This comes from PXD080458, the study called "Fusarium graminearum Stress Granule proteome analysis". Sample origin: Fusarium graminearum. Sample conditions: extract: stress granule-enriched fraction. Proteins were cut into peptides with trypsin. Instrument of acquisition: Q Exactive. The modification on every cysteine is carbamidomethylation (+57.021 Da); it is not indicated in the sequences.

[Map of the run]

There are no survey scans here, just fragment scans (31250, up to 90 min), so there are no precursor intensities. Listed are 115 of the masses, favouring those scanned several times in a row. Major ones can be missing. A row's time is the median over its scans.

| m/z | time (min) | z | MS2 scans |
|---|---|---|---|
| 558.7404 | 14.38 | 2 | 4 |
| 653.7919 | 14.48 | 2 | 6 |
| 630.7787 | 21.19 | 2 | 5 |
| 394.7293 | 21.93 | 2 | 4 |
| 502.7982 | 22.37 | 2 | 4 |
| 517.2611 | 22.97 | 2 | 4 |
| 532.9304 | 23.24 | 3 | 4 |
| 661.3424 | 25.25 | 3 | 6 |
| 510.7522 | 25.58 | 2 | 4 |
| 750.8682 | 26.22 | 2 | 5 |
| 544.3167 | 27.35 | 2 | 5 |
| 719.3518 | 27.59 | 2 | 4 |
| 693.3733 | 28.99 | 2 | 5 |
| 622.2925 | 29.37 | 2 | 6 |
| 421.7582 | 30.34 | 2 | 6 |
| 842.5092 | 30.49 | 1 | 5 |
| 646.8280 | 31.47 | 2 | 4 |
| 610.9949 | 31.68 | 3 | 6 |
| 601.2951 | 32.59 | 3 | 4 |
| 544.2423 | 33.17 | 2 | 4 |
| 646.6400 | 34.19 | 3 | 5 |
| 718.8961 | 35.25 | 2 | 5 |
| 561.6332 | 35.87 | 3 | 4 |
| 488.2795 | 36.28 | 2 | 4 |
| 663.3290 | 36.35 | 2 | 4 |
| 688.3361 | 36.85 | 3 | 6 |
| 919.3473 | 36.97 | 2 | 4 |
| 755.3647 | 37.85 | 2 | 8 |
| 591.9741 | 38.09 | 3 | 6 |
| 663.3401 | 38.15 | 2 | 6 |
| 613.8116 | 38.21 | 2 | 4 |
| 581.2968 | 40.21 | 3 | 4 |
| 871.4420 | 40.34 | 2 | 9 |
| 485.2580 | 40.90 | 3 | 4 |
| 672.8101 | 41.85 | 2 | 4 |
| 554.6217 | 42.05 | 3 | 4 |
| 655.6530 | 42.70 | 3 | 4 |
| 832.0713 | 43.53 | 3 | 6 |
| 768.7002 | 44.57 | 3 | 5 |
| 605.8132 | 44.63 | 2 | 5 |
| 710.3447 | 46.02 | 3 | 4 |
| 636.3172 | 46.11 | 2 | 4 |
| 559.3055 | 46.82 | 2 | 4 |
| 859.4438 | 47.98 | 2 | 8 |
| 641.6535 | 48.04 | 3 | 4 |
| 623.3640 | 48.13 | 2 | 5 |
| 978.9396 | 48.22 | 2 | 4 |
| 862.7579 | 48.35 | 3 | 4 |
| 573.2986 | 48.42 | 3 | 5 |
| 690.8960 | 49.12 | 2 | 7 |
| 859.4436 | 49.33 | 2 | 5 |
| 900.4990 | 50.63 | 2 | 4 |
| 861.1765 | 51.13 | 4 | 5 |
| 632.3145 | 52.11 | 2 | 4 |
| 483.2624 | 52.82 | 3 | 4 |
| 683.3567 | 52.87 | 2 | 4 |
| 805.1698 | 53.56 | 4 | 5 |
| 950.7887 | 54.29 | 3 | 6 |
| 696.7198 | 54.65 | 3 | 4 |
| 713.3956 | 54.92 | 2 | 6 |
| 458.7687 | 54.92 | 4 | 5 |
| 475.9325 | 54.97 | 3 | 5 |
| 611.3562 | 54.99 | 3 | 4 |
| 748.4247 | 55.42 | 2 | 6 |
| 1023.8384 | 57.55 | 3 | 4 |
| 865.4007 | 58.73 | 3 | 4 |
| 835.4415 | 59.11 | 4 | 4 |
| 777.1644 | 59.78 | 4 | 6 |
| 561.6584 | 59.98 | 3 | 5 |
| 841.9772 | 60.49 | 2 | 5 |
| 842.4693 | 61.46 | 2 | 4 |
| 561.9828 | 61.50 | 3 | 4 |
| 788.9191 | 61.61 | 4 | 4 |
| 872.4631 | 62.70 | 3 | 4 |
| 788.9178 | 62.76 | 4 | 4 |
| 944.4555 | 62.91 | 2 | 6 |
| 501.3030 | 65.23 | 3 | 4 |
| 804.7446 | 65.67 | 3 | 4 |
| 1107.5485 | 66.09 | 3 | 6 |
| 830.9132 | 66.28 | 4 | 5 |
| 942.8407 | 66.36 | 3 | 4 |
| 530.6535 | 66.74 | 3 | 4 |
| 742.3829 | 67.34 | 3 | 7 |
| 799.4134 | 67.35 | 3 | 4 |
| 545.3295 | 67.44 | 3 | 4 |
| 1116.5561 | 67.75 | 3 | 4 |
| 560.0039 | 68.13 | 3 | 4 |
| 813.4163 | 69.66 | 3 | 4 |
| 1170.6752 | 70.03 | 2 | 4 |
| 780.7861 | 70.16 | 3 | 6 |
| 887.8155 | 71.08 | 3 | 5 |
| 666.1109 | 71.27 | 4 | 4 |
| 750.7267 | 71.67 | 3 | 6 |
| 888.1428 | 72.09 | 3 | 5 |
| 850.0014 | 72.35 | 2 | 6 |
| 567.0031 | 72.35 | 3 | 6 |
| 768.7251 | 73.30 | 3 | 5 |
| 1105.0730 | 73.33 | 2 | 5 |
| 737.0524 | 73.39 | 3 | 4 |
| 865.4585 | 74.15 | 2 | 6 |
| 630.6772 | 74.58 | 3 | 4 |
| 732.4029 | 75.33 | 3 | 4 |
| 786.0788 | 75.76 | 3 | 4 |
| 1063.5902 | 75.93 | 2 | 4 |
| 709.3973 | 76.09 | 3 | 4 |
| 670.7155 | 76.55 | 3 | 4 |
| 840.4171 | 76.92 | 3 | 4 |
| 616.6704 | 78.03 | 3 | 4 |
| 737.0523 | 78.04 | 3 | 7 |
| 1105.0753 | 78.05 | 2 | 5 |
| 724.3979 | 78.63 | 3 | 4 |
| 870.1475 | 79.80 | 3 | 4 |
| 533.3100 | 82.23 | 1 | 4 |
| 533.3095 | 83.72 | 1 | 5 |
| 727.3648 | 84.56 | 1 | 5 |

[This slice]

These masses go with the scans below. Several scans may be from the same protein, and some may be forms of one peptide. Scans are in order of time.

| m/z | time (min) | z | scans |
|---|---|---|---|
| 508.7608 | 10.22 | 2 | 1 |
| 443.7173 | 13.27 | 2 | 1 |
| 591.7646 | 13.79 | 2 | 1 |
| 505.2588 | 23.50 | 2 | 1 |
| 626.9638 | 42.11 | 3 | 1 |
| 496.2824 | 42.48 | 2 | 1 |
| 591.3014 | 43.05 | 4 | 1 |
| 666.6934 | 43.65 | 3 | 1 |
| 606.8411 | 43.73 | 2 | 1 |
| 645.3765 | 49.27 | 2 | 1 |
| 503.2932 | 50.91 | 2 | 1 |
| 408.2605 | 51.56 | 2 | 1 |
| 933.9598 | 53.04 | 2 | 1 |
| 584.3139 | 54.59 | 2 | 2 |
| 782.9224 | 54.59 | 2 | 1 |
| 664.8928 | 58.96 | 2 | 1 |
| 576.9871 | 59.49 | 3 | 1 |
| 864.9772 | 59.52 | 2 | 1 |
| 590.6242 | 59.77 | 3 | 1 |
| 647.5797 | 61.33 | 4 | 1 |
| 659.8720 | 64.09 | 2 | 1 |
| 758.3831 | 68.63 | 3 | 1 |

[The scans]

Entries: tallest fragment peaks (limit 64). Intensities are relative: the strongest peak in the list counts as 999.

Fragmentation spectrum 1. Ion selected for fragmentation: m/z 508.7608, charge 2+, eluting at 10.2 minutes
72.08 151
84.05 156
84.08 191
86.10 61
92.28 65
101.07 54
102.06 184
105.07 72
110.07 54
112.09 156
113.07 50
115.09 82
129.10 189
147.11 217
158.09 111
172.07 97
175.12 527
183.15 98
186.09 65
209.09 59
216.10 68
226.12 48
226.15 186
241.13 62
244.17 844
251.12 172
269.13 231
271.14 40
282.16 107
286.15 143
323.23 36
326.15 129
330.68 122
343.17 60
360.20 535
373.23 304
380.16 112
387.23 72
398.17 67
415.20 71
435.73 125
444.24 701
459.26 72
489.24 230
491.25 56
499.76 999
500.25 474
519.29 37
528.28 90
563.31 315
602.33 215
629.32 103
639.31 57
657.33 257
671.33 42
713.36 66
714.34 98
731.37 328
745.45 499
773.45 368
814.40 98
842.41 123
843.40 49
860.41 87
Fragment assignments:
m/z 175.12: y1+
m/z 360.20: y3+
m/z 489.24: y4+
m/z 602.33: y5+
m/z 731.37: y6+
m/z 444.24: y7++
m/z 286.15: b2+
m/z 415.20: b3+
m/z 528.28: b4+
m/z 657.33: b5+
m/z 714.34: b6+
m/z 842.41: b7+
m/z 158.09: y1-NH3+
m/z 343.17: y3-NH3+
m/z 713.36: y6-H2O+
m/z 435.73: y7-NH3++
m/z 269.13: b2-NH3+
m/z 398.17: b3-NH3+
m/z 639.31: b5-H2O+
m/z 102.06: a1+
m/z 629.32: a5+
m/z 814.40: a7+
m/z 499.76: precursor-H2O++
m/z 500.25: precursor-NH3++
m/z 186.09: internal GQ
m/z 84.05: imm E-H2O
m/z 86.10: imm L/I
m/z 101.07: imm Q
m/z 112.09: imm R-NH3
Putative IDs:
1) ERELEGQR | 99%

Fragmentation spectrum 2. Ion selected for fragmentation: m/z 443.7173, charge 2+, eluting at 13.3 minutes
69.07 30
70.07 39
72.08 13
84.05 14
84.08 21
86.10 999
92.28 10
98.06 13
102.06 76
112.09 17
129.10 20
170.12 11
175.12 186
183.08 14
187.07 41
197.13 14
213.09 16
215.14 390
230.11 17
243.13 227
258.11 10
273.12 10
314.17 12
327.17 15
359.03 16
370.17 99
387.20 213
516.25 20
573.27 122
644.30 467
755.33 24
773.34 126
Fragment assignments:
m/z 175.12: y1+
m/z 387.20: y3+
m/z 516.25: y4+
m/z 573.27: y5+
m/z 644.30: y6+
m/z 773.34: y7+
m/z 243.13: b2+
m/z 314.17: b3+
m/z 273.12: y2-NH3+
m/z 370.17: y3-NH3+
m/z 755.33: y7-H2O+
m/z 215.14: a2+
m/z 187.07: internal GE
m/z 213.09: internal PD
m/z 258.11: internal EAG
m/z 70.07: imm P
m/z 84.05: imm E-H2O
m/z 86.10: imm L/I
m/z 102.06: imm E
m/z 112.09: imm R-NH3
Putative IDs:
1) IEAGEPDR | 99%

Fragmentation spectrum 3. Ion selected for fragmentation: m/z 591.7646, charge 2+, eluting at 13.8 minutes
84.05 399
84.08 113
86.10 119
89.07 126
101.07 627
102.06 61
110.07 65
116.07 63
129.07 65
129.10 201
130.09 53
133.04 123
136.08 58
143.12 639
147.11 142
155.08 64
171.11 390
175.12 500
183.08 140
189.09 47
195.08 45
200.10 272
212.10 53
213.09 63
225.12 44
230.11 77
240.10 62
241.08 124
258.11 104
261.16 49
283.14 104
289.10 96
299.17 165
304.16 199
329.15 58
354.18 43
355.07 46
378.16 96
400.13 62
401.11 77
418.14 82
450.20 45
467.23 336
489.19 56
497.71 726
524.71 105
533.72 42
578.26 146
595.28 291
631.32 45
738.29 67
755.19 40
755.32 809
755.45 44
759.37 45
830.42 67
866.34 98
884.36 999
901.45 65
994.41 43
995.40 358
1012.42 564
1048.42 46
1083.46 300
Fragment assignments:
m/z 175.12: y1+
m/z 304.16: y2+
m/z 467.23: y3+
m/z 595.28: y4+
m/z 755.32: y5+
m/z 378.16: y5++
m/z 884.36: y6+
m/z 1012.42: y7+
m/z 1083.46: y8+
m/z 171.11: b2+
m/z 299.17: b3+
m/z 450.20: y3-NH3+
m/z 578.26: y4-NH3+
m/z 738.29: y5-NH3+
m/z 866.34: y6-H2O+
m/z 994.41: y7-H2O+
m/z 995.40: y7-NH3+
m/z 497.71: y7-H2O++
m/z 533.72: y8-NH3++
m/z 143.12: a2+
m/z 200.10: internal AQ
m/z 230.11: internal QE-CO
m/z 240.10: internal QE-H2O
m/z 258.11: internal QE
m/z 289.10: internal CQ
m/z 329.15: internal AQE
m/z 400.13: internal QEC-H2O
m/z 418.14: internal QEC
m/z 84.05: imm E-H2O
m/z 101.07: imm Q
m/z 102.06: imm E
m/z 133.04: imm C(cam)
m/z 136.08: imm Y
Putative IDs:
1) VAQECQYER | 99%

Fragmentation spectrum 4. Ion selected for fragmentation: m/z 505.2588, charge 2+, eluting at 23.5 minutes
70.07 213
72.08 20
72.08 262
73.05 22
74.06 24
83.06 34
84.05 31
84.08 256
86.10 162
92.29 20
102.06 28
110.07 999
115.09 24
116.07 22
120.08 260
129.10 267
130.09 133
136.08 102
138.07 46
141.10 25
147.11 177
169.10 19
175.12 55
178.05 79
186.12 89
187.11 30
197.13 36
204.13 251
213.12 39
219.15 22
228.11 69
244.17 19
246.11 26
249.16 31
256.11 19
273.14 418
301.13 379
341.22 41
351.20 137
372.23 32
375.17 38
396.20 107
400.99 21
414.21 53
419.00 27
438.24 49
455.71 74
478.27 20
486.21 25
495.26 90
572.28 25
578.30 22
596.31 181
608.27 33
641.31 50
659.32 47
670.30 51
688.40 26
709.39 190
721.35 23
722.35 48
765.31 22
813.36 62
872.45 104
Fragment assignments:
m/z 147.11: y1+
m/z 204.13: y2+
m/z 351.20: y3+
m/z 438.24: y4+
m/z 495.26: y5+
m/z 596.31: y6+
m/z 709.39: y7+
m/z 872.45: y8+
m/z 301.13: b2+
m/z 414.21: b3+
m/z 572.28: b5+
m/z 659.32: b6+
m/z 129.10: y1-H2O+
m/z 130.09: y1-NH3+
m/z 186.12: y2-H2O+
m/z 187.11: y2-NH3+
m/z 578.30: y6-H2O+
m/z 396.20: b3-H2O+
m/z 641.31: b6-H2O+
m/z 273.14: a2+
m/z 246.11: internal TGS
m/z 74.06: imm T
m/z 84.08: imm K-NH3
m/z 86.10: imm L/I
m/z 110.07: imm H
m/z 120.08: imm F
m/z 136.08: imm Y
Putative IDs:
1) HYITGSFGK | 99%

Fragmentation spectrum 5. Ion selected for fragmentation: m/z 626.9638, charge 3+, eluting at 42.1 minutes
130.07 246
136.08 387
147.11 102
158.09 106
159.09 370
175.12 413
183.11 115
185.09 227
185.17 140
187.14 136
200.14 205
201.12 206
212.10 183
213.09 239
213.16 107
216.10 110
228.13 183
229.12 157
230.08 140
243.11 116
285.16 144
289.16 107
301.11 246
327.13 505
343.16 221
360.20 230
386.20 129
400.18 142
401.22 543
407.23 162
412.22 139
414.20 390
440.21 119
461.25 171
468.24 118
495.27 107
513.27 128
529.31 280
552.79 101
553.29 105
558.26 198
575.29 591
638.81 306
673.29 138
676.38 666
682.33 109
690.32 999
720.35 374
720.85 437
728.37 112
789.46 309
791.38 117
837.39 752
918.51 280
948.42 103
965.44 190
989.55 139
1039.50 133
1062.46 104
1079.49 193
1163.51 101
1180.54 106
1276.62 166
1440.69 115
Fragment assignments:
m/z 175.12: y1+
m/z 401.22: y3+
m/z 529.31: y4+
m/z 676.38: y5+
m/z 789.46: y6+
m/z 918.51: y7+
m/z 989.55: y8+
m/z 495.27: y8++
m/z 552.79: y9++
m/z 1276.62: y11+
m/z 638.81: y11++
m/z 720.35: y12++
m/z 213.09: b2+
m/z 327.13: b3+
m/z 440.21: b4+
m/z 158.09: y1-NH3+
m/z 185.09: a2+
m/z 412.22: a4+
m/z 136.08: imm Y
m/z 553.29: y9++ 13C
m/z 720.85: y12++ 13C
Putative IDs:
1) DPNIYGDDAEIFKPER | 90%
Apparently also in the isolation window: LDNAVWTNQFDNTANR [z=3] - b2+ 229.12, y2+ 289.16, b3+ 343.16, y3+ 360.20, b4+ 414.20, y4+ 461.25, b5+ 513.27, y5+ 575.29, y6+ 690.32, y7+ 837.39, y9+ 1079.49, y10+ 1180.54

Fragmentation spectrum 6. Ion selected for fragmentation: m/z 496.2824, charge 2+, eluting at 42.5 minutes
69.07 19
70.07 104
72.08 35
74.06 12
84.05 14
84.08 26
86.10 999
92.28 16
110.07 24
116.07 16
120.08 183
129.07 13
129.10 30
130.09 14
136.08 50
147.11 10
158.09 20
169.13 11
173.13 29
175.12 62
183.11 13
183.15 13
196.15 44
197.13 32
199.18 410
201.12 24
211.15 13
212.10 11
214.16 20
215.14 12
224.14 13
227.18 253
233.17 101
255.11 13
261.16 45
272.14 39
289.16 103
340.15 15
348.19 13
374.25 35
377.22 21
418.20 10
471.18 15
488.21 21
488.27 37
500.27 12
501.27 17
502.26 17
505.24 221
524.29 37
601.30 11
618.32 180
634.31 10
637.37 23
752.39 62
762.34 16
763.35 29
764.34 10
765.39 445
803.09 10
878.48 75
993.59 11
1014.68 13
Fragment assignments:
m/z 175.12: y1+
m/z 618.32: y6+
m/z 765.39: y7+
m/z 878.48: y8+
m/z 227.18: b2+
m/z 374.25: b3+
m/z 158.09: y1-NH3+
m/z 601.30: y6-NH3+
m/z 199.18: a2+
m/z 233.17: internal LF-CO
m/z 261.16: internal LF
m/z 72.08: imm V
m/z 74.06: imm T
m/z 86.10: imm L/I
m/z 120.08: imm F
Putative IDs:
1) ILFTGVDAR | 45%

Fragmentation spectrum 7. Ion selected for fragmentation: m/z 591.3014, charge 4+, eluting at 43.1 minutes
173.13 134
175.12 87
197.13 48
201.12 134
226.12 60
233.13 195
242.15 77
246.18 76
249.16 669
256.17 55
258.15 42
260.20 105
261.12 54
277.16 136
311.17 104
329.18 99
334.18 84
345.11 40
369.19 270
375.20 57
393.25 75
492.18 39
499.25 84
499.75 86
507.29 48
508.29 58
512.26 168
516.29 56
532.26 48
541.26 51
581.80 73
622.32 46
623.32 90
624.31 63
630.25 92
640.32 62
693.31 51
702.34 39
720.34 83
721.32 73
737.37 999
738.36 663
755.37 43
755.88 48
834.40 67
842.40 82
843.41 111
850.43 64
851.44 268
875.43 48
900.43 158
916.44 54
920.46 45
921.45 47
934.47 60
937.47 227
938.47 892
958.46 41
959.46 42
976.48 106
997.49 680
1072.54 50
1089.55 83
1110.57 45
Fragment assignments:
m/z 175.12: y1+
m/z 375.20: y3+
m/z 512.26: y4+
m/z 640.32: y5+
m/z 737.37: y6+
m/z 369.19: y6++
m/z 900.43: y7+
m/z 997.49: y8+
m/z 499.25: y8++
m/z 1110.57: y9+
m/z 842.40: y14++
m/z 277.16: b2+
m/z 334.18: b3+
m/z 720.34: y6-NH3+
m/z 249.16: a2+
m/z 226.12: internal PQ
m/z 233.13: internal PY-CO
m/z 256.17: internal GVV
m/z 261.12: internal PY
m/z 499.75: y8++ 13C
Putative IDs:
1) YIGVVFDKNDTLPYPQHAER | 99%

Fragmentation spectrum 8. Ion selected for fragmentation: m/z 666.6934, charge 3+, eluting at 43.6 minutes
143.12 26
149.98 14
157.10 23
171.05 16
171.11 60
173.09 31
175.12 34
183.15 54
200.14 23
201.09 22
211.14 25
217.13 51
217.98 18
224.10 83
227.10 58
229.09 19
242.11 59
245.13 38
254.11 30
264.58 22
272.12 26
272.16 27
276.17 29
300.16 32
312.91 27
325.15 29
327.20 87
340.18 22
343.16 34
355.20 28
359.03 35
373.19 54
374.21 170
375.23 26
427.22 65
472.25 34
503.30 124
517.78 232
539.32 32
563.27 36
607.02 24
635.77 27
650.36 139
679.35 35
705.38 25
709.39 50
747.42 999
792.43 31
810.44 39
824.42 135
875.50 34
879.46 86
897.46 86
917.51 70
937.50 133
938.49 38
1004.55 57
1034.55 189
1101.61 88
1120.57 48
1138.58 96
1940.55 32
Fragment assignments:
m/z 175.12: y1+
m/z 276.17: y2+
m/z 375.23: y3+
m/z 503.30: y4+
m/z 650.36: y5+
m/z 747.42: y6+
m/z 374.21: y6++
m/z 917.51: y8+
m/z 1004.55: y9+
m/z 1101.61: y10+
m/z 201.09: b2+
m/z 272.12: b3+
m/z 343.16: b4+
m/z 810.44: b8+
m/z 897.46: b9+
m/z 1138.58: b12+
m/z 254.11: b3-H2O+
m/z 325.15: b4-H2O+
m/z 679.35: b7-H2O+
m/z 792.43: b8-H2O+
m/z 879.46: b9-H2O+
m/z 1120.57: b12-H2O+
m/z 173.09: a2+
m/z 183.15: internal IP-CO
m/z 200.14: internal AK
m/z 211.14: internal IP
m/z 217.13: internal PF-CO
m/z 224.10: internal PSG-H2O
m/z 227.10: internal PE
m/z 242.11: internal PSG
m/z 245.13: internal PF
m/z 355.20: internal KPE
m/z 373.19: internal PFQ
m/z 427.22: internal PEIS
m/z 472.25: internal PFQV
Putative IDs:
1) EAAAKPEISPSGIPFQVTR | 99%
Apparently also in the isolation window: LGEPLDSNTFIK [z=2] - b2+ 171.11, b3+ 300.16, y7+ 824.42, y8+ 937.50, y9+ 1034.55

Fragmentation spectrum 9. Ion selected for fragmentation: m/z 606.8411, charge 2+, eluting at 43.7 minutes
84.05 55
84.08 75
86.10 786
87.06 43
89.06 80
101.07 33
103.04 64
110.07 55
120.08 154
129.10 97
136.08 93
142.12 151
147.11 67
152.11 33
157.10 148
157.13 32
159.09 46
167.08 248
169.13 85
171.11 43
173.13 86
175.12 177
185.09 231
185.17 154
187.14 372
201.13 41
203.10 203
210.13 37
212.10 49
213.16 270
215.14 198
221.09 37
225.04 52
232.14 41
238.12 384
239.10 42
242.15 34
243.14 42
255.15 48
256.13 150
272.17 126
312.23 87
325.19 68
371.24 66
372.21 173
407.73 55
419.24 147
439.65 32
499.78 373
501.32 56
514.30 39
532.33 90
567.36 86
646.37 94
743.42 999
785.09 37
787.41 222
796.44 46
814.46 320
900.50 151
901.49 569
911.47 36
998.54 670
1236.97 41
Fragment assignments:
m/z 175.12: y1+
m/z 272.17: y2+
m/z 419.24: y3+
m/z 532.33: y4+
m/z 646.37: y5+
m/z 743.42: y6+
m/z 372.21: y6++
m/z 814.46: y7+
m/z 407.73: y7++
m/z 901.49: y8+
m/z 998.54: y9+
m/z 499.78: y9++
m/z 215.14: b2+
m/z 255.15: y2-NH3+
m/z 187.14: a2+
m/z 157.10: internal PS-CO
m/z 167.08: internal PS-H2O
m/z 185.09: internal PS
m/z 212.10: internal PN
m/z 238.12: internal PSA-H2O
m/z 256.13: internal PSA
m/z 325.19: internal PNI
m/z 86.10: imm L/I
m/z 87.06: imm N
m/z 120.08: imm F
Putative IDs:
1) LTPSAPNIFPR | 99%

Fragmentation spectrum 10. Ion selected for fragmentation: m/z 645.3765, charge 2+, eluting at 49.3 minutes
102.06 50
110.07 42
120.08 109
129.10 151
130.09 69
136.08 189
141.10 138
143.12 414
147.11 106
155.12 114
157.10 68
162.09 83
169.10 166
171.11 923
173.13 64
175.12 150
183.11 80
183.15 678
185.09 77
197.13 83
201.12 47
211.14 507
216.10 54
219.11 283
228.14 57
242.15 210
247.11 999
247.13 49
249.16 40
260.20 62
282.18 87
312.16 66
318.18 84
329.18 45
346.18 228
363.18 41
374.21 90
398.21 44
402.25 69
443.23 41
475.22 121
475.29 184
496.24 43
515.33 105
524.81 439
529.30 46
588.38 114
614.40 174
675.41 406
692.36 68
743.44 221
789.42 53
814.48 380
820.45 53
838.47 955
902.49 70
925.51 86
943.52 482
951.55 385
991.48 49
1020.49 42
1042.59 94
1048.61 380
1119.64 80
Fragment assignments:
m/z 147.11: y1+
m/z 260.20: y2+
m/z 475.29: y4+
m/z 588.38: y5+
m/z 675.41: y6+
m/z 838.47: y7+
m/z 951.55: y8+
m/z 1048.61: y9+
m/z 524.81: y9++
m/z 1119.64: y10+
m/z 171.11: b2+
m/z 242.15: b3+
m/z 129.10: y1-H2O+
m/z 130.09: y1-NH3+
m/z 820.45: y7-H2O+
m/z 143.12: a2+
m/z 141.10: internal AP-CO
m/z 169.10: internal AP
m/z 173.13: internal SL-CO
m/z 183.11: internal SL-H2O
m/z 183.15: internal PL-CO
m/z 201.12: internal SL
m/z 211.14: internal PL
m/z 216.10: internal TN
m/z 228.14: internal NI
m/z 282.18: internal APL
m/z 329.18: internal LTN
m/z 374.21: internal PLY
m/z 136.08: imm Y
Putative IDs:
1) VAAPLYSLTNIK | 99%

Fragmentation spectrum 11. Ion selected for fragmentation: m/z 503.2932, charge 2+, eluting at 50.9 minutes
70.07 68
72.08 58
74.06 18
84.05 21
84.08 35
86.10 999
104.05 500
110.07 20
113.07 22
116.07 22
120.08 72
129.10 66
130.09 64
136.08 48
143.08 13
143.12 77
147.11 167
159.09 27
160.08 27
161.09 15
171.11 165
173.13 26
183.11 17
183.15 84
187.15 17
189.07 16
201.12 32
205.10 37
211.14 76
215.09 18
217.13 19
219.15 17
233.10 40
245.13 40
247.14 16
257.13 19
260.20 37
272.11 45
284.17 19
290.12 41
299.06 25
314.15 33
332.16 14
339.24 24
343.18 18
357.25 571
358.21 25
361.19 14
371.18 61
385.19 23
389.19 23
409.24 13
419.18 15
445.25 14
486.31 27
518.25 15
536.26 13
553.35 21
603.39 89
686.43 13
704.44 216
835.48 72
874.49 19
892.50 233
Fragment assignments:
m/z 147.11: y1+
m/z 260.20: y2+
m/z 357.25: y3+
m/z 603.39: y5+
m/z 704.44: y6+
m/z 835.48: y7+
m/z 892.50: y8+
m/z 171.11: b2+
m/z 129.10: y1-H2O+
m/z 130.09: y1-NH3+
m/z 339.24: y3-H2O+
m/z 486.31: y4-H2O+
m/z 686.43: y6-H2O+
m/z 409.24: y7-H2O++
m/z 874.49: y8-H2O+
m/z 385.19: b4-H2O+
m/z 143.12: a2+
m/z 173.13: internal TV-CO
m/z 183.11: internal TV-H2O
m/z 183.15: internal PI-CO
m/z 189.07: internal GM
m/z 201.12: internal TV
m/z 205.10: internal MT-CO
m/z 211.14: internal PI
m/z 215.09: internal MT-H2O
m/z 217.13: internal FP-CO
m/z 219.15: internal VF-CO
m/z 233.10: internal MT
m/z 245.13: internal FP
m/z 247.14: internal VF
m/z 272.11: internal GMT-H2O
m/z 290.12: internal GMT
m/z 314.15: internal MTV-H2O
m/z 332.16: internal MTV
m/z 358.21: internal FPI
m/z 389.19: internal GMTV
m/z 445.25: internal TVFP
m/z 70.07: imm P
m/z 72.08: imm V
m/z 74.06: imm T
m/z 84.08: imm K-NH3
m/z 86.10: imm L/I
m/z 104.05: imm M
m/z 120.08: imm F
Putative IDs:
1) LGMTVFPIK | 99%

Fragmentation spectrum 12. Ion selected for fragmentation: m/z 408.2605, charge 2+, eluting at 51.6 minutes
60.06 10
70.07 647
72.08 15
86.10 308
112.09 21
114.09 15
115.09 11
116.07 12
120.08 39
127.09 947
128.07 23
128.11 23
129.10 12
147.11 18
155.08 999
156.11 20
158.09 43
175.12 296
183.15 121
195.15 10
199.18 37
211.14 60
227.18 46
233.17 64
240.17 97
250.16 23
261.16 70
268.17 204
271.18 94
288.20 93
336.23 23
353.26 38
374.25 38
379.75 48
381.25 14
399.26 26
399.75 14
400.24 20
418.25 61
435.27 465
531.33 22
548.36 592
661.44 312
Fragment assignments:
m/z 175.12: y1+
m/z 288.20: y2+
m/z 435.27: y3+
m/z 548.36: y4+
m/z 661.44: y5+
m/z 379.75: y6++
m/z 155.08: b2+
m/z 268.17: b3+
m/z 381.25: b4+
m/z 158.09: y1-NH3+
m/z 271.18: y2-NH3+
m/z 418.25: y3-NH3+
m/z 531.33: y4-NH3+
m/z 250.16: b3-H2O+
m/z 127.09: a2+
m/z 240.17: a3+
m/z 353.26: a4+
m/z 399.26: precursor-H2O++
m/z 399.75: precursor-NH3++
m/z 183.15: internal PL-CO
m/z 199.18: internal LL-CO
m/z 211.14: internal PL
m/z 227.18: internal LL
m/z 233.17: internal LF-CO
m/z 261.16: internal LF
m/z 374.25: internal LLF
m/z 70.07: imm P
m/z 86.10: imm L/I
m/z 112.09: imm R-NH3
m/z 120.08: imm F
Putative IDs:
1) GPLLFLR | 99%

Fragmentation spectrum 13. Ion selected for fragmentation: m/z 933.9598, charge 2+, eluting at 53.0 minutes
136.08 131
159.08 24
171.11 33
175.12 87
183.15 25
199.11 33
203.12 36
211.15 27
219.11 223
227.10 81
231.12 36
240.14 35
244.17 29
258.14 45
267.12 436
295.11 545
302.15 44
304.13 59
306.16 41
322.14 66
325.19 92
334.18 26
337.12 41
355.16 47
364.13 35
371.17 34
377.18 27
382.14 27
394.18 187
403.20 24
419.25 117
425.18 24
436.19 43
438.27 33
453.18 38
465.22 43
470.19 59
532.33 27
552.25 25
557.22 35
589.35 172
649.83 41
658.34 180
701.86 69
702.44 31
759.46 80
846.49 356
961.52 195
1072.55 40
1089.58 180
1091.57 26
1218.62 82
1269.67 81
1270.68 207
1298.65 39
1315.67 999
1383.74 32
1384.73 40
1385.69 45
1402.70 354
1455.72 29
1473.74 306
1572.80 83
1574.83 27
Fragment assignments:
m/z 175.12: y1+
m/z 306.16: y2+
m/z 419.25: y3+
m/z 532.33: y4+
m/z 589.35: y5+
m/z 702.44: y6+
m/z 759.46: y7+
m/z 846.49: y8+
m/z 961.52: y9+
m/z 1089.58: y10+
m/z 1218.62: y11+
m/z 1315.67: y12+
m/z 658.34: y12++
m/z 1402.70: y13+
m/z 701.86: y13++
m/z 1473.74: y14+
m/z 1572.80: y15+
m/z 295.11: b2+
m/z 394.18: b3+
m/z 465.22: b4+
m/z 552.25: b5+
m/z 1072.55: y10-NH3+
m/z 1298.65: y12-NH3+
m/z 649.83: y12-NH3++
m/z 1385.69: y13-NH3+
m/z 1455.72: y14-H2O+
m/z 267.12: a2+
m/z 159.08: internal AS
m/z 171.11: internal VA
m/z 199.11: internal PE-CO
m/z 203.12: internal MV-CO
m/z 227.10: internal PE
m/z 231.12: internal MV
m/z 240.14: internal VAS-H2O
m/z 258.14: internal VAS
m/z 302.15: internal MVA
m/z 355.16: internal PEQ
m/z 470.19: internal PEQD
m/z 557.22: internal PEQDS
m/z 136.08: imm Y
Putative IDs:
1) YMVASPEQDSGIGILMR | 99%

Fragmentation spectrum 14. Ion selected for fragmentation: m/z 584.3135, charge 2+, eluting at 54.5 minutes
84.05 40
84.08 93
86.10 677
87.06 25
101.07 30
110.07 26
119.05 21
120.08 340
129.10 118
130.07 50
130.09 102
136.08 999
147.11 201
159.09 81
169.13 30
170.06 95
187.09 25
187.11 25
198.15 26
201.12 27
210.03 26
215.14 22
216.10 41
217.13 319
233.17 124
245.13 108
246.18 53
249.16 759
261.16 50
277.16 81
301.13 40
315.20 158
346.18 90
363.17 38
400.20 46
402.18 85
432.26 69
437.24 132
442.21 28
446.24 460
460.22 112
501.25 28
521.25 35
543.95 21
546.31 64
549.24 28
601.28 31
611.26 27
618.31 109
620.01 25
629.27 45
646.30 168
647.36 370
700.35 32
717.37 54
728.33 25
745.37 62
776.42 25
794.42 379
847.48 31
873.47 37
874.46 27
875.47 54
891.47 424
Fragment assignments:
m/z 147.11: y1+
m/z 246.18: y2+
m/z 432.26: y3+
m/z 546.31: y4+
m/z 647.36: y5+
m/z 794.42: y6+
m/z 891.47: y7+
m/z 446.24: y7++
m/z 277.16: b2+
m/z 129.10: y1-H2O+
m/z 130.09: y1-NH3+
m/z 776.42: y6-H2O+
m/z 873.47: y7-H2O+
m/z 437.24: y7-H2O++
m/z 249.16: a2+
m/z 216.10: internal TN
m/z 217.13: internal PF-CO
m/z 245.13: internal PF
m/z 301.13: internal NW
m/z 346.18: internal PFT
m/z 363.17: internal FTN
m/z 400.20: internal NWV
m/z 402.18: internal TNW
m/z 460.22: internal PFTN
m/z 501.25: internal TNWV
m/z 549.24: internal FTNW
m/z 646.30: internal PFTNW
m/z 745.37: internal PFTNWV
m/z 84.08: imm K-NH3
m/z 86.10: imm L/I
m/z 87.06: imm N
m/z 120.08: imm F
m/z 136.08: imm Y
m/z 159.09: imm W
Putative IDs:
1) LYPFTNWVK | 99%

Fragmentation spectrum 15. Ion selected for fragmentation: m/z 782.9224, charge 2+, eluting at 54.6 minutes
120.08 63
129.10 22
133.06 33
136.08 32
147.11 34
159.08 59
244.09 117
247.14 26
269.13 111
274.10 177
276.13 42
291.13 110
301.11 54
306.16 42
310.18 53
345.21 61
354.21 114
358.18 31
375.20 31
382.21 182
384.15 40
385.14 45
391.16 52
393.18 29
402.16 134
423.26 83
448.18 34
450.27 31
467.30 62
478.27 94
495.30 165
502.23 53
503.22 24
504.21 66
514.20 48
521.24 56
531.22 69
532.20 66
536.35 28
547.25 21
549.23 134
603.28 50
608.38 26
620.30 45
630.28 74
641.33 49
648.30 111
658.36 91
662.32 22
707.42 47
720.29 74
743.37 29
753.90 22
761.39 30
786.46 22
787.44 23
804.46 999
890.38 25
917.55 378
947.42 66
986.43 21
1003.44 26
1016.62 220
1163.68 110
Fragment assignments:
m/z 147.11: y1+
m/z 310.18: y2+
m/z 423.26: y3+
m/z 536.35: y4+
m/z 804.46: y7+
m/z 917.55: y8+
m/z 1016.62: y9+
m/z 1163.68: y10+
m/z 159.08: b2+
m/z 274.10: b3+
m/z 402.16: b4+
m/z 549.23: b5+
m/z 648.30: b6+
m/z 761.39: b7+
m/z 129.10: y1-H2O+
m/z 787.44: y7-NH3+
m/z 384.15: b4-H2O+
m/z 385.14: b4-NH3+
m/z 531.22: b5-H2O+
m/z 532.20: b5-NH3+
m/z 743.37: b7-H2O+
m/z 521.24: a5+
m/z 620.30: a6+
m/z 244.09: internal DQ
m/z 247.14: internal FV
m/z 269.13: internal PGN
m/z 276.13: internal QF
m/z 301.11: internal GDQ
m/z 375.20: internal QFV
m/z 382.21: internal IPGN
m/z 391.16: internal DQF
m/z 448.18: internal GDQF
m/z 495.30: internal PGNIL
m/z 658.36: internal PGNILY
m/z 120.08: imm F
m/z 136.08: imm Y
Putative IDs:
1) TGDQFVIPGNILYK | 99%

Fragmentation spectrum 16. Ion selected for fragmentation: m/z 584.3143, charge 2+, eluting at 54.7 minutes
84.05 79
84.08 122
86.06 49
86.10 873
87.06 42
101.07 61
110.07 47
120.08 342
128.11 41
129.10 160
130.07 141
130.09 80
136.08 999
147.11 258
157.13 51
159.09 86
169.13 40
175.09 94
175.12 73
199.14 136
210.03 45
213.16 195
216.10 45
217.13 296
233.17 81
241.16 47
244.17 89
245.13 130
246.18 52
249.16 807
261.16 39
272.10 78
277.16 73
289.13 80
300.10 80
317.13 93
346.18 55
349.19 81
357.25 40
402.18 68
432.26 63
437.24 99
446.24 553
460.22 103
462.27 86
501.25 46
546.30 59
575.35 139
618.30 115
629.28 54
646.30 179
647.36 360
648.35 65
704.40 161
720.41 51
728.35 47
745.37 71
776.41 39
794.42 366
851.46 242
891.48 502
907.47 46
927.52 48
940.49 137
Same precursor as scan 14 and at about the same time. The peaks in common include that scan's y1+, y2+, y3+, y4+, y5+, y6+, y7+ and y7++.
Fragment assignments:
m/z 147.11: y1+
m/z 246.18: y2+
m/z 432.26: y3+
m/z 546.30: y4+
m/z 647.36: y5+
m/z 794.42: y6+
m/z 891.48: y7+
m/z 446.24: y7++
m/z 277.16: b2+
m/z 129.10: y1-H2O+
m/z 130.09: y1-NH3+
m/z 776.41: y6-H2O+
m/z 437.24: y7-H2O++
m/z 249.16: a2+
m/z 216.10: internal TN
m/z 217.13: internal PF-CO
m/z 245.13: internal PF
m/z 346.18: internal PFT
m/z 402.18: internal TNW
m/z 460.22: internal PFTN
m/z 501.25: internal TNWV
m/z 646.30: internal PFTNW
m/z 745.37: internal PFTNWV
m/z 84.08: imm K-NH3
m/z 86.10: imm L/I
m/z 87.06: imm N
m/z 120.08: imm F
m/z 136.08: imm Y
m/z 159.09: imm W
Putative IDs:
1) LYPFTNWVK | 99%

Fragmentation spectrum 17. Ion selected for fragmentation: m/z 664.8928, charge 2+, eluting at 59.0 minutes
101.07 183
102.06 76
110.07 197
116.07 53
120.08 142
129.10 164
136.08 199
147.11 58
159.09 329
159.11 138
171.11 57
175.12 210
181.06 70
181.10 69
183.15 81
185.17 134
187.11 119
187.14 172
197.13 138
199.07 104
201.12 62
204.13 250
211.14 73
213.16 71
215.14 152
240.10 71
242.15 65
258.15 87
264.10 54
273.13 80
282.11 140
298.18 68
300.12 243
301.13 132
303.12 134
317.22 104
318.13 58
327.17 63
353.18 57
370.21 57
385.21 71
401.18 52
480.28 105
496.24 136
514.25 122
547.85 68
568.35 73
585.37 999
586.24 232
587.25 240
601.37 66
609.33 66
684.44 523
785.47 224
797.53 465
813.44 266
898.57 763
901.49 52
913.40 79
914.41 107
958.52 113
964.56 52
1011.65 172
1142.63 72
Fragment assignments:
m/z 175.12: y1+
m/z 585.37: y5+
m/z 684.44: y6+
m/z 797.53: y7+
m/z 898.57: y8+
m/z 1011.65: y9+
m/z 568.35: y5-NH3+
m/z 547.85: y10-H2O++
m/z 199.07: b2-H2O+
m/z 300.12: b3-H2O+
m/z 514.25: b5-H2O+
m/z 102.06: a1+
Putative IDs:
1) ESTLTLVPLLSR | 99%

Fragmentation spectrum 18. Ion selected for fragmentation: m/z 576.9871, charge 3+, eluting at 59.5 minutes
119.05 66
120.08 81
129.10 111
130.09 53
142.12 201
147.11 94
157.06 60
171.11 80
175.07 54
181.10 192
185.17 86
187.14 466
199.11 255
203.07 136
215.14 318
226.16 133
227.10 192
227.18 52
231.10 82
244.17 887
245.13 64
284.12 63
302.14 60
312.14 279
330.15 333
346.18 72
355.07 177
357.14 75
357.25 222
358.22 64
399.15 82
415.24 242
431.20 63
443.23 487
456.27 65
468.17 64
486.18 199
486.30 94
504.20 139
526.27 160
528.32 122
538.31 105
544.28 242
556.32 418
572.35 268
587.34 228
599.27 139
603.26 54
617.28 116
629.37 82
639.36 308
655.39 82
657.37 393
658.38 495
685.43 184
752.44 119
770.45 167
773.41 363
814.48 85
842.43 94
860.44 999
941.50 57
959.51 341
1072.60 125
Fragment assignments:
m/z 147.11: y1+
m/z 244.17: y2+
m/z 357.25: y3+
m/z 486.30: y4+
m/z 587.34: y5+
m/z 658.38: y6+
m/z 773.41: y7+
m/z 860.44: y8+
m/z 959.51: y9+
m/z 1072.60: y10+
m/z 215.14: b2+
m/z 544.28: b5+
m/z 657.37: b6+
m/z 770.45: b7+
m/z 129.10: y1-H2O+
m/z 130.09: y1-NH3+
m/z 226.16: y2-H2O+
m/z 842.43: y8-H2O+
m/z 941.50: y9-H2O+
m/z 526.27: b5-H2O+
m/z 639.36: b6-H2O+
m/z 752.44: b7-H2O+
m/z 187.14: a2+
m/z 629.37: a6+
m/z 171.11: internal TP-CO
m/z 175.07: internal SD-CO
m/z 181.10: internal TP-H2O
m/z 199.11: internal TP
m/z 203.07: internal SD
m/z 227.18: internal LL
m/z 231.10: internal TE
m/z 245.13: internal ML
m/z 284.12: internal VSD-H2O
m/z 302.14: internal VSD
m/z 312.14: internal PTM-H2O
m/z 330.15: internal PTM
m/z 346.18: internal TML
m/z 358.22: internal MLL
m/z 431.20: internal TPTM
m/z 443.23: internal PTML
m/z 556.32: internal PTMLL
m/z 655.39: internal PTMLLV
Putative IDs:
1) ITPTMLLVSDATELPK | 99%

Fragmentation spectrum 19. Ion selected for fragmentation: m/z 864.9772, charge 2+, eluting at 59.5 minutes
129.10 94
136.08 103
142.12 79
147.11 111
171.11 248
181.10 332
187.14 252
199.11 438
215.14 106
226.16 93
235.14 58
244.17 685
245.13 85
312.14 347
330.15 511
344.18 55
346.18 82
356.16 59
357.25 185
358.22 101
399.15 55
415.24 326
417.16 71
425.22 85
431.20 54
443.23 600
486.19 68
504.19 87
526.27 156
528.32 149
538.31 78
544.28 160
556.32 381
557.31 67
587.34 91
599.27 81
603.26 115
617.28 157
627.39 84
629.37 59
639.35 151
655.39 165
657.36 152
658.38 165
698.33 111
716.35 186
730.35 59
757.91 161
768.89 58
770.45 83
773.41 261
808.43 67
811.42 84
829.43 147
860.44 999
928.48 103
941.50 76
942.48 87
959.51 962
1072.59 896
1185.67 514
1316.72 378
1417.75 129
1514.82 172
The same neutral mass as scan 18, at another charge and at about the same time. Recurring here: scan 18's y2+, y3+, y5+, y6+, y7+, y8+, y9+ and y10+.
Fragment assignments:
m/z 147.11: y1+
m/z 244.17: y2+
m/z 357.25: y3+
m/z 587.34: y5+
m/z 658.38: y6+
m/z 773.41: y7+
m/z 860.44: y8+
m/z 959.51: y9+
m/z 1072.59: y10+
m/z 1185.67: y11+
m/z 1316.72: y12+
m/z 1514.82: y14+
m/z 757.91: y14++
m/z 808.43: y15++
m/z 215.14: b2+
m/z 544.28: b5+
m/z 657.36: b6+
m/z 770.45: b7+
m/z 129.10: y1-H2O+
m/z 226.16: y2-H2O+
m/z 941.50: y9-H2O+
m/z 942.48: y9-NH3+
m/z 526.27: b5-H2O+
m/z 639.35: b6-H2O+
m/z 187.14: a2+
m/z 629.37: a6+
m/z 171.11: internal TP-CO
m/z 181.10: internal TP-H2O
m/z 199.11: internal TP
m/z 245.13: internal ML
m/z 312.14: internal PTM-H2O
m/z 330.15: internal PTM
m/z 344.18: internal TEL
m/z 346.18: internal TML
m/z 358.22: internal MLL
m/z 417.16: internal DATE
m/z 431.20: internal TPTM
m/z 443.23: internal PTML
m/z 556.32: internal PTMLL
m/z 655.39: internal PTMLLV
Putative IDs:
1) ITPTMLLVSDATELPK | 99%

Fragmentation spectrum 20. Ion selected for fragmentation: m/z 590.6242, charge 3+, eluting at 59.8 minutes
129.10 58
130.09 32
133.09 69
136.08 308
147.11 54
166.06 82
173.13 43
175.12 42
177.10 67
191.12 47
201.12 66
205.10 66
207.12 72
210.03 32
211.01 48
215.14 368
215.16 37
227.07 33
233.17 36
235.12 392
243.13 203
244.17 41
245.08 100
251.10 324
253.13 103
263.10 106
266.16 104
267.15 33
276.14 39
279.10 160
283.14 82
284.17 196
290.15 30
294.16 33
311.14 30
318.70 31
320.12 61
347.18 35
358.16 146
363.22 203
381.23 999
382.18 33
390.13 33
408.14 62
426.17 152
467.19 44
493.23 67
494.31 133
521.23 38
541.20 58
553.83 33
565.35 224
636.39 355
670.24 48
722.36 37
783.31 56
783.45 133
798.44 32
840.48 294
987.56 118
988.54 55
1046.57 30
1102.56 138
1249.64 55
Fragment assignments:
m/z 147.11: y1+
m/z 284.17: y2+
m/z 381.23: y3+
m/z 191.12: y3++
m/z 494.31: y4+
m/z 565.35: y5+
m/z 636.39: y6+
m/z 318.70: y6++
m/z 783.45: y7+
m/z 840.48: y8+
m/z 1102.56: y10+
m/z 1249.64: y11+
m/z 243.13: b2+
m/z 358.16: b3+
m/z 521.23: b4+
m/z 783.31: b6+
m/z 129.10: y1-H2O+
m/z 130.09: y1-NH3+
m/z 266.16: y2-H2O+
m/z 267.15: y2-NH3+
m/z 363.22: y3-H2O+
m/z 215.14: a2+
m/z 493.23: a4+
m/z 177.10: internal FG-CO
m/z 205.10: internal FG
m/z 207.12: internal PH-CO
m/z 227.07: internal ED-H2O
m/z 235.12: internal PH
m/z 245.08: internal ED
m/z 251.10: internal DY-CO
m/z 263.10: internal FD
m/z 276.14: internal GFA
m/z 279.10: internal DY
m/z 283.14: internal YF-CO
m/z 290.15: internal FAA
m/z 311.14: internal YF
m/z 320.12: internal DFG
m/z 390.13: internal EDY-H2O
m/z 408.14: internal EDY
m/z 426.17: internal DYF
m/z 467.19: internal FDFG
m/z 541.20: internal DYFD
m/z 136.08: imm Y
Putative IDs:
1) IEDYFDFGFAALPHK | 99%

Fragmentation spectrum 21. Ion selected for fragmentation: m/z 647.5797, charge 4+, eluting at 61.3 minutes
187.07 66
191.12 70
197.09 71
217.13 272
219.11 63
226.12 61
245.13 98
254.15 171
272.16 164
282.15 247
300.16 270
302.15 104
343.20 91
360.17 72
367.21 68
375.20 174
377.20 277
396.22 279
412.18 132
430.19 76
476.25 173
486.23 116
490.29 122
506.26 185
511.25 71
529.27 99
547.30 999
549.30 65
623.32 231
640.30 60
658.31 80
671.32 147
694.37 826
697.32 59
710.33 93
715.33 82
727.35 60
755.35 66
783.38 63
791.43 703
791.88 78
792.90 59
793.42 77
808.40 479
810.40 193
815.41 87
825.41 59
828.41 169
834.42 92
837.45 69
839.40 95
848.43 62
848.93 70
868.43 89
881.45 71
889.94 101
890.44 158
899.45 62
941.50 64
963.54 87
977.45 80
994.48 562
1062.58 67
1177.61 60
Fragment assignments:
m/z 377.20: y3+
m/z 490.29: y4+
m/z 547.30: y5+
m/z 694.37: y6+
m/z 791.43: y7+
m/z 396.22: y7++
m/z 1062.58: y10+
m/z 1177.61: y11+
m/z 187.07: b2+
m/z 430.19: b4+
m/z 529.27: b5+
m/z 658.31: b6+
m/z 715.33: b7+
m/z 828.41: b8+
m/z 941.50: b9+
m/z 791.88: b15++
m/z 848.43: b16++
m/z 360.17: y3-NH3+
m/z 815.41: y15-NH3++
m/z 412.18: b4-H2O+
m/z 511.25: b5-H2O+
m/z 640.30: b6-H2O+
m/z 697.32: b7-H2O+
m/z 810.40: b8-H2O+
m/z 889.94: b17-H2O++
m/z 890.44: b17-NH3++
m/z 217.13: internal PF-CO
m/z 245.13: internal PF
m/z 254.15: internal GLT-H2O
m/z 272.16: internal GLT
m/z 282.15: internal EGL-H2O
m/z 300.16: internal EGL
m/z 302.15: internal PFG
m/z 343.20: internal KDV
m/z 848.93: b16++ 13C
Putative IDs:
1) EGKDVEGLIQGFHDGLTPFGIMAR | 99%

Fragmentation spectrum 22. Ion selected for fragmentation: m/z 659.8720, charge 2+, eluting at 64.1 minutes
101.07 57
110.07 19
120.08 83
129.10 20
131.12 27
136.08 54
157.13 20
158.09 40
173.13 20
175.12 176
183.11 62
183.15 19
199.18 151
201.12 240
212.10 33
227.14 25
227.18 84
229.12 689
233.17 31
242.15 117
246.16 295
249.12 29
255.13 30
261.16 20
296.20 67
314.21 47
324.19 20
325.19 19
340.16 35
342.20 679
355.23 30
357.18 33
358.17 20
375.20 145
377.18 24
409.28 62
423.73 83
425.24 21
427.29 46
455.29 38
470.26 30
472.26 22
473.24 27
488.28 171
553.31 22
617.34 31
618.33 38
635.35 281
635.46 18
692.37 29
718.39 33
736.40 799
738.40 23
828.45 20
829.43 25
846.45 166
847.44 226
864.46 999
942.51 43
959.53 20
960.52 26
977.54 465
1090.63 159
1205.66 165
Fragment assignments:
m/z 175.12: y1+
m/z 246.16: y2+
m/z 375.20: y3+
m/z 488.28: y4+
m/z 635.35: y5+
m/z 736.40: y6+
m/z 864.46: y7+
m/z 977.54: y8+
m/z 1090.63: y9+
m/z 1205.66: y10+
m/z 229.12: b2+
m/z 342.20: b3+
m/z 455.29: b4+
m/z 158.09: y1-NH3+
m/z 358.17: y3-NH3+
m/z 617.34: y5-H2O+
m/z 618.33: y5-NH3+
m/z 718.39: y6-H2O+
m/z 846.45: y7-H2O+
m/z 847.44: y7-NH3+
m/z 423.73: y7-H2O++
m/z 959.53: y8-H2O+
m/z 960.52: y8-NH3+
m/z 324.19: b3-H2O+
m/z 201.12: a2+
m/z 314.21: a3+
m/z 427.29: a4+
m/z 199.18: internal LL-CO
m/z 227.18: internal LL
m/z 233.17: internal FI-CO
m/z 242.15: internal LQ
m/z 249.12: internal TF
m/z 261.16: internal FI
m/z 355.23: internal LLQ
m/z 377.18: internal QTF
m/z 470.26: internal DLLQ
m/z 101.07: imm Q
m/z 120.08: imm F
Putative IDs:
1) IDLLQTFIEAR | 99%

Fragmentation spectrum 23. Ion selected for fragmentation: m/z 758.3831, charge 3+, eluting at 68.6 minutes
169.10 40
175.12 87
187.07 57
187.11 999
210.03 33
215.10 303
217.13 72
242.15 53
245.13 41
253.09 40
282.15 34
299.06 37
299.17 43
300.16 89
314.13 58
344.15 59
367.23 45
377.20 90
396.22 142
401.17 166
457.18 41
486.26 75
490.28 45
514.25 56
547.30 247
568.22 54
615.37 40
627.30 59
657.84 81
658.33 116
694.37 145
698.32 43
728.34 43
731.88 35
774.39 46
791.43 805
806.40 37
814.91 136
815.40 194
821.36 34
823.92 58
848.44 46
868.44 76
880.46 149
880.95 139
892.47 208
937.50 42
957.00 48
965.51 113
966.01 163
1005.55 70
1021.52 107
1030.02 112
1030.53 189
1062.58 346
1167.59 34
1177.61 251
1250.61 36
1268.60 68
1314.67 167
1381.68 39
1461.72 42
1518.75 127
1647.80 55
Against scan 21, this peptide measures about 314.16 Da lighter. Recurring here: scan 21's y3+, y4+, y5+, y6+, y7+, y7++, y10+ and y11+. Moved by the same mass: that scan's b5+ to 215.10 (b2+ here), b6+ to 344.15 (b3+ here), b7+ to 401.17 (b4+ here), b8+ to 514.25 (b5+ here).
Fragment assignments:
m/z 175.12: y1+
m/z 377.20: y3+
m/z 490.28: y4+
m/z 547.30: y5+
m/z 694.37: y6+
m/z 791.43: y7+
m/z 396.22: y7++
m/z 892.47: y8+
m/z 1005.55: y9+
m/z 1062.58: y10+
m/z 1177.61: y11+
m/z 1314.67: y12+
m/z 657.84: y12++
m/z 1461.72: y13+
m/z 1518.75: y14+
m/z 823.92: y15++
m/z 880.46: y16++
m/z 965.51: y18++
m/z 1030.02: y19++
m/z 215.10: b2+
m/z 344.15: b3+
m/z 401.17: b4+
m/z 514.25: b5+
m/z 1268.60: b12+
m/z 1381.68: b13+
m/z 774.39: y7-NH3+
m/z 814.91: y15-H2O++
m/z 815.40: y15-NH3++
m/z 957.00: y18-NH3++
m/z 1021.52: y19-NH3++
m/z 187.11: a2+
m/z 486.26: a5+
m/z 187.07: internal EG
m/z 217.13: internal PF-CO
m/z 242.15: internal IQ
m/z 245.13: internal PF
m/z 253.09: internal HD
m/z 282.15: internal EGL-H2O
m/z 299.17: internal IQG
m/z 300.16: internal EGL
m/z 457.18: internal GFHD
m/z 658.33: y12++ 13C
m/z 966.01: y18++ 13C
Putative IDs:
1) DVEGLIQGFHDGLTPFGIMAR | 99%

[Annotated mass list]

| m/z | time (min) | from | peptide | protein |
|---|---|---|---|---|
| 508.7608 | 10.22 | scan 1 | ERELEGQR | Large ribosomal subunit protein bL27m (A0A2H3GR38) |
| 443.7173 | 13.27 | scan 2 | IEAGEPDR | Large ribosomal subunit protein bL27m (A0A2H3GR38) |
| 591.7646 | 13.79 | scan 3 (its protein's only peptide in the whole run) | VAQECQYER | Vacuolar import and degradation protein 27 (A0A4U9FHN9) (rests on one peptide) |
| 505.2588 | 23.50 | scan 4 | HYITGSFGK | Uncharacterized protein (A0A2H3GWC0) |
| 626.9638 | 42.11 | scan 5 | DPNIYGDDAEIFKPER | Uncharacterized protein (A0A2H3GWC0) |
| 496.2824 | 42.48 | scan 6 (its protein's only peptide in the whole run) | ILFTGVDAR (only a guess) | Uncharacterized protein (A0A4E9EGJ0), if the peptide is right (rests on one peptide) |
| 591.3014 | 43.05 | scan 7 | YIGVVFDKNDTLPYPQHAER | Large ribosomal subunit protein bL27m (A0A2H3GR38) |
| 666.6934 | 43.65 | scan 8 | EAAAKPEISPSGIPFQVTR | Large ribosomal subunit protein bL27m (A0A2H3GR38) |
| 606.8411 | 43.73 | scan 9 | LTPSAPNIFPR | Uncharacterized protein (A0A2H3GWC0) |
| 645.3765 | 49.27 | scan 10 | VAAPLYSLTNIK | Uncharacterized protein (A0A2H3GWC0) |
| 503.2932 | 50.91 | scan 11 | LGMTVFPIK | Large ribosomal subunit protein bL27m (A0A2H3GR38) |
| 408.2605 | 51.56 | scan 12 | GPLLFLR | Uncharacterized protein (A0A2H3GWC0) |
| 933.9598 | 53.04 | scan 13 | YMVASPEQDSGIGILMR | Uncharacterized protein (A0A2H3GWC0) |
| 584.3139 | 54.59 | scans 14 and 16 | LYPFTNWVK | Uncharacterized protein (A0A2H3GWC0) |
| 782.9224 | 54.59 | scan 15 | TGDQFVIPGNILYK | Large ribosomal subunit protein bL27m (A0A2H3GR38) |
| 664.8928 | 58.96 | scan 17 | ESTLTLVPLLSR | SEY1 |
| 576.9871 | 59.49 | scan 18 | ITPTMLLVSDATELPK | Uncharacterized protein (A0A2H3GWC0) |
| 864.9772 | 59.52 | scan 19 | ITPTMLLVSDATELPK | Uncharacterized protein (A0A2H3GWC0) |
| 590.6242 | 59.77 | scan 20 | IEDYFDFGFAALPHK | SEY1 |
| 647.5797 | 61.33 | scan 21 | EGKDVEGLIQGFHDGLTPFGIMAR | Uncharacterized protein (A0A2H3GWC0) |
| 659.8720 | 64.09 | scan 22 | IDLLQTFIEAR | Uncharacterized protein (A0A2H3GWC0) |
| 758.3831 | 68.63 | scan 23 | DVEGLIQGFHDGLTPFGIMAR | Uncharacterized protein (A0A2H3GWC0) |

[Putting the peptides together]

- Scans 1, 2, 7, 8, 11 and 15: 6 peptides of Large ribosomal subunit protein bL27m (MDCFG202_LOCUS214311, A0A2H3GR38, Gibberella zeae). These scans cover residues 68-81, 123-142, 146-181 and 227-234 of its 269 residues.
- Scans 4, 5, 9, 10, 12, 13, 14, 16, 18, 19, 21, 22 and 23: 11 peptides of Uncharacterized protein (MDCFG202_LOCUS170669, A0A2H3GWC0, Gibberella zeae). These scans cover residues 76-91, 102-110, 129-140, 196-228, 235-251, 273-283, 370-380, 410-425 and 462-468 of its 506 residues.
- Scans 17 and 20: 2 peptides of GB1/RHD3-type G domain-containing protein (SEY1, A0A4U9FDA6, Gibberella zeae). These scans cover residues 228-242 and 646-657 of its 859 residues.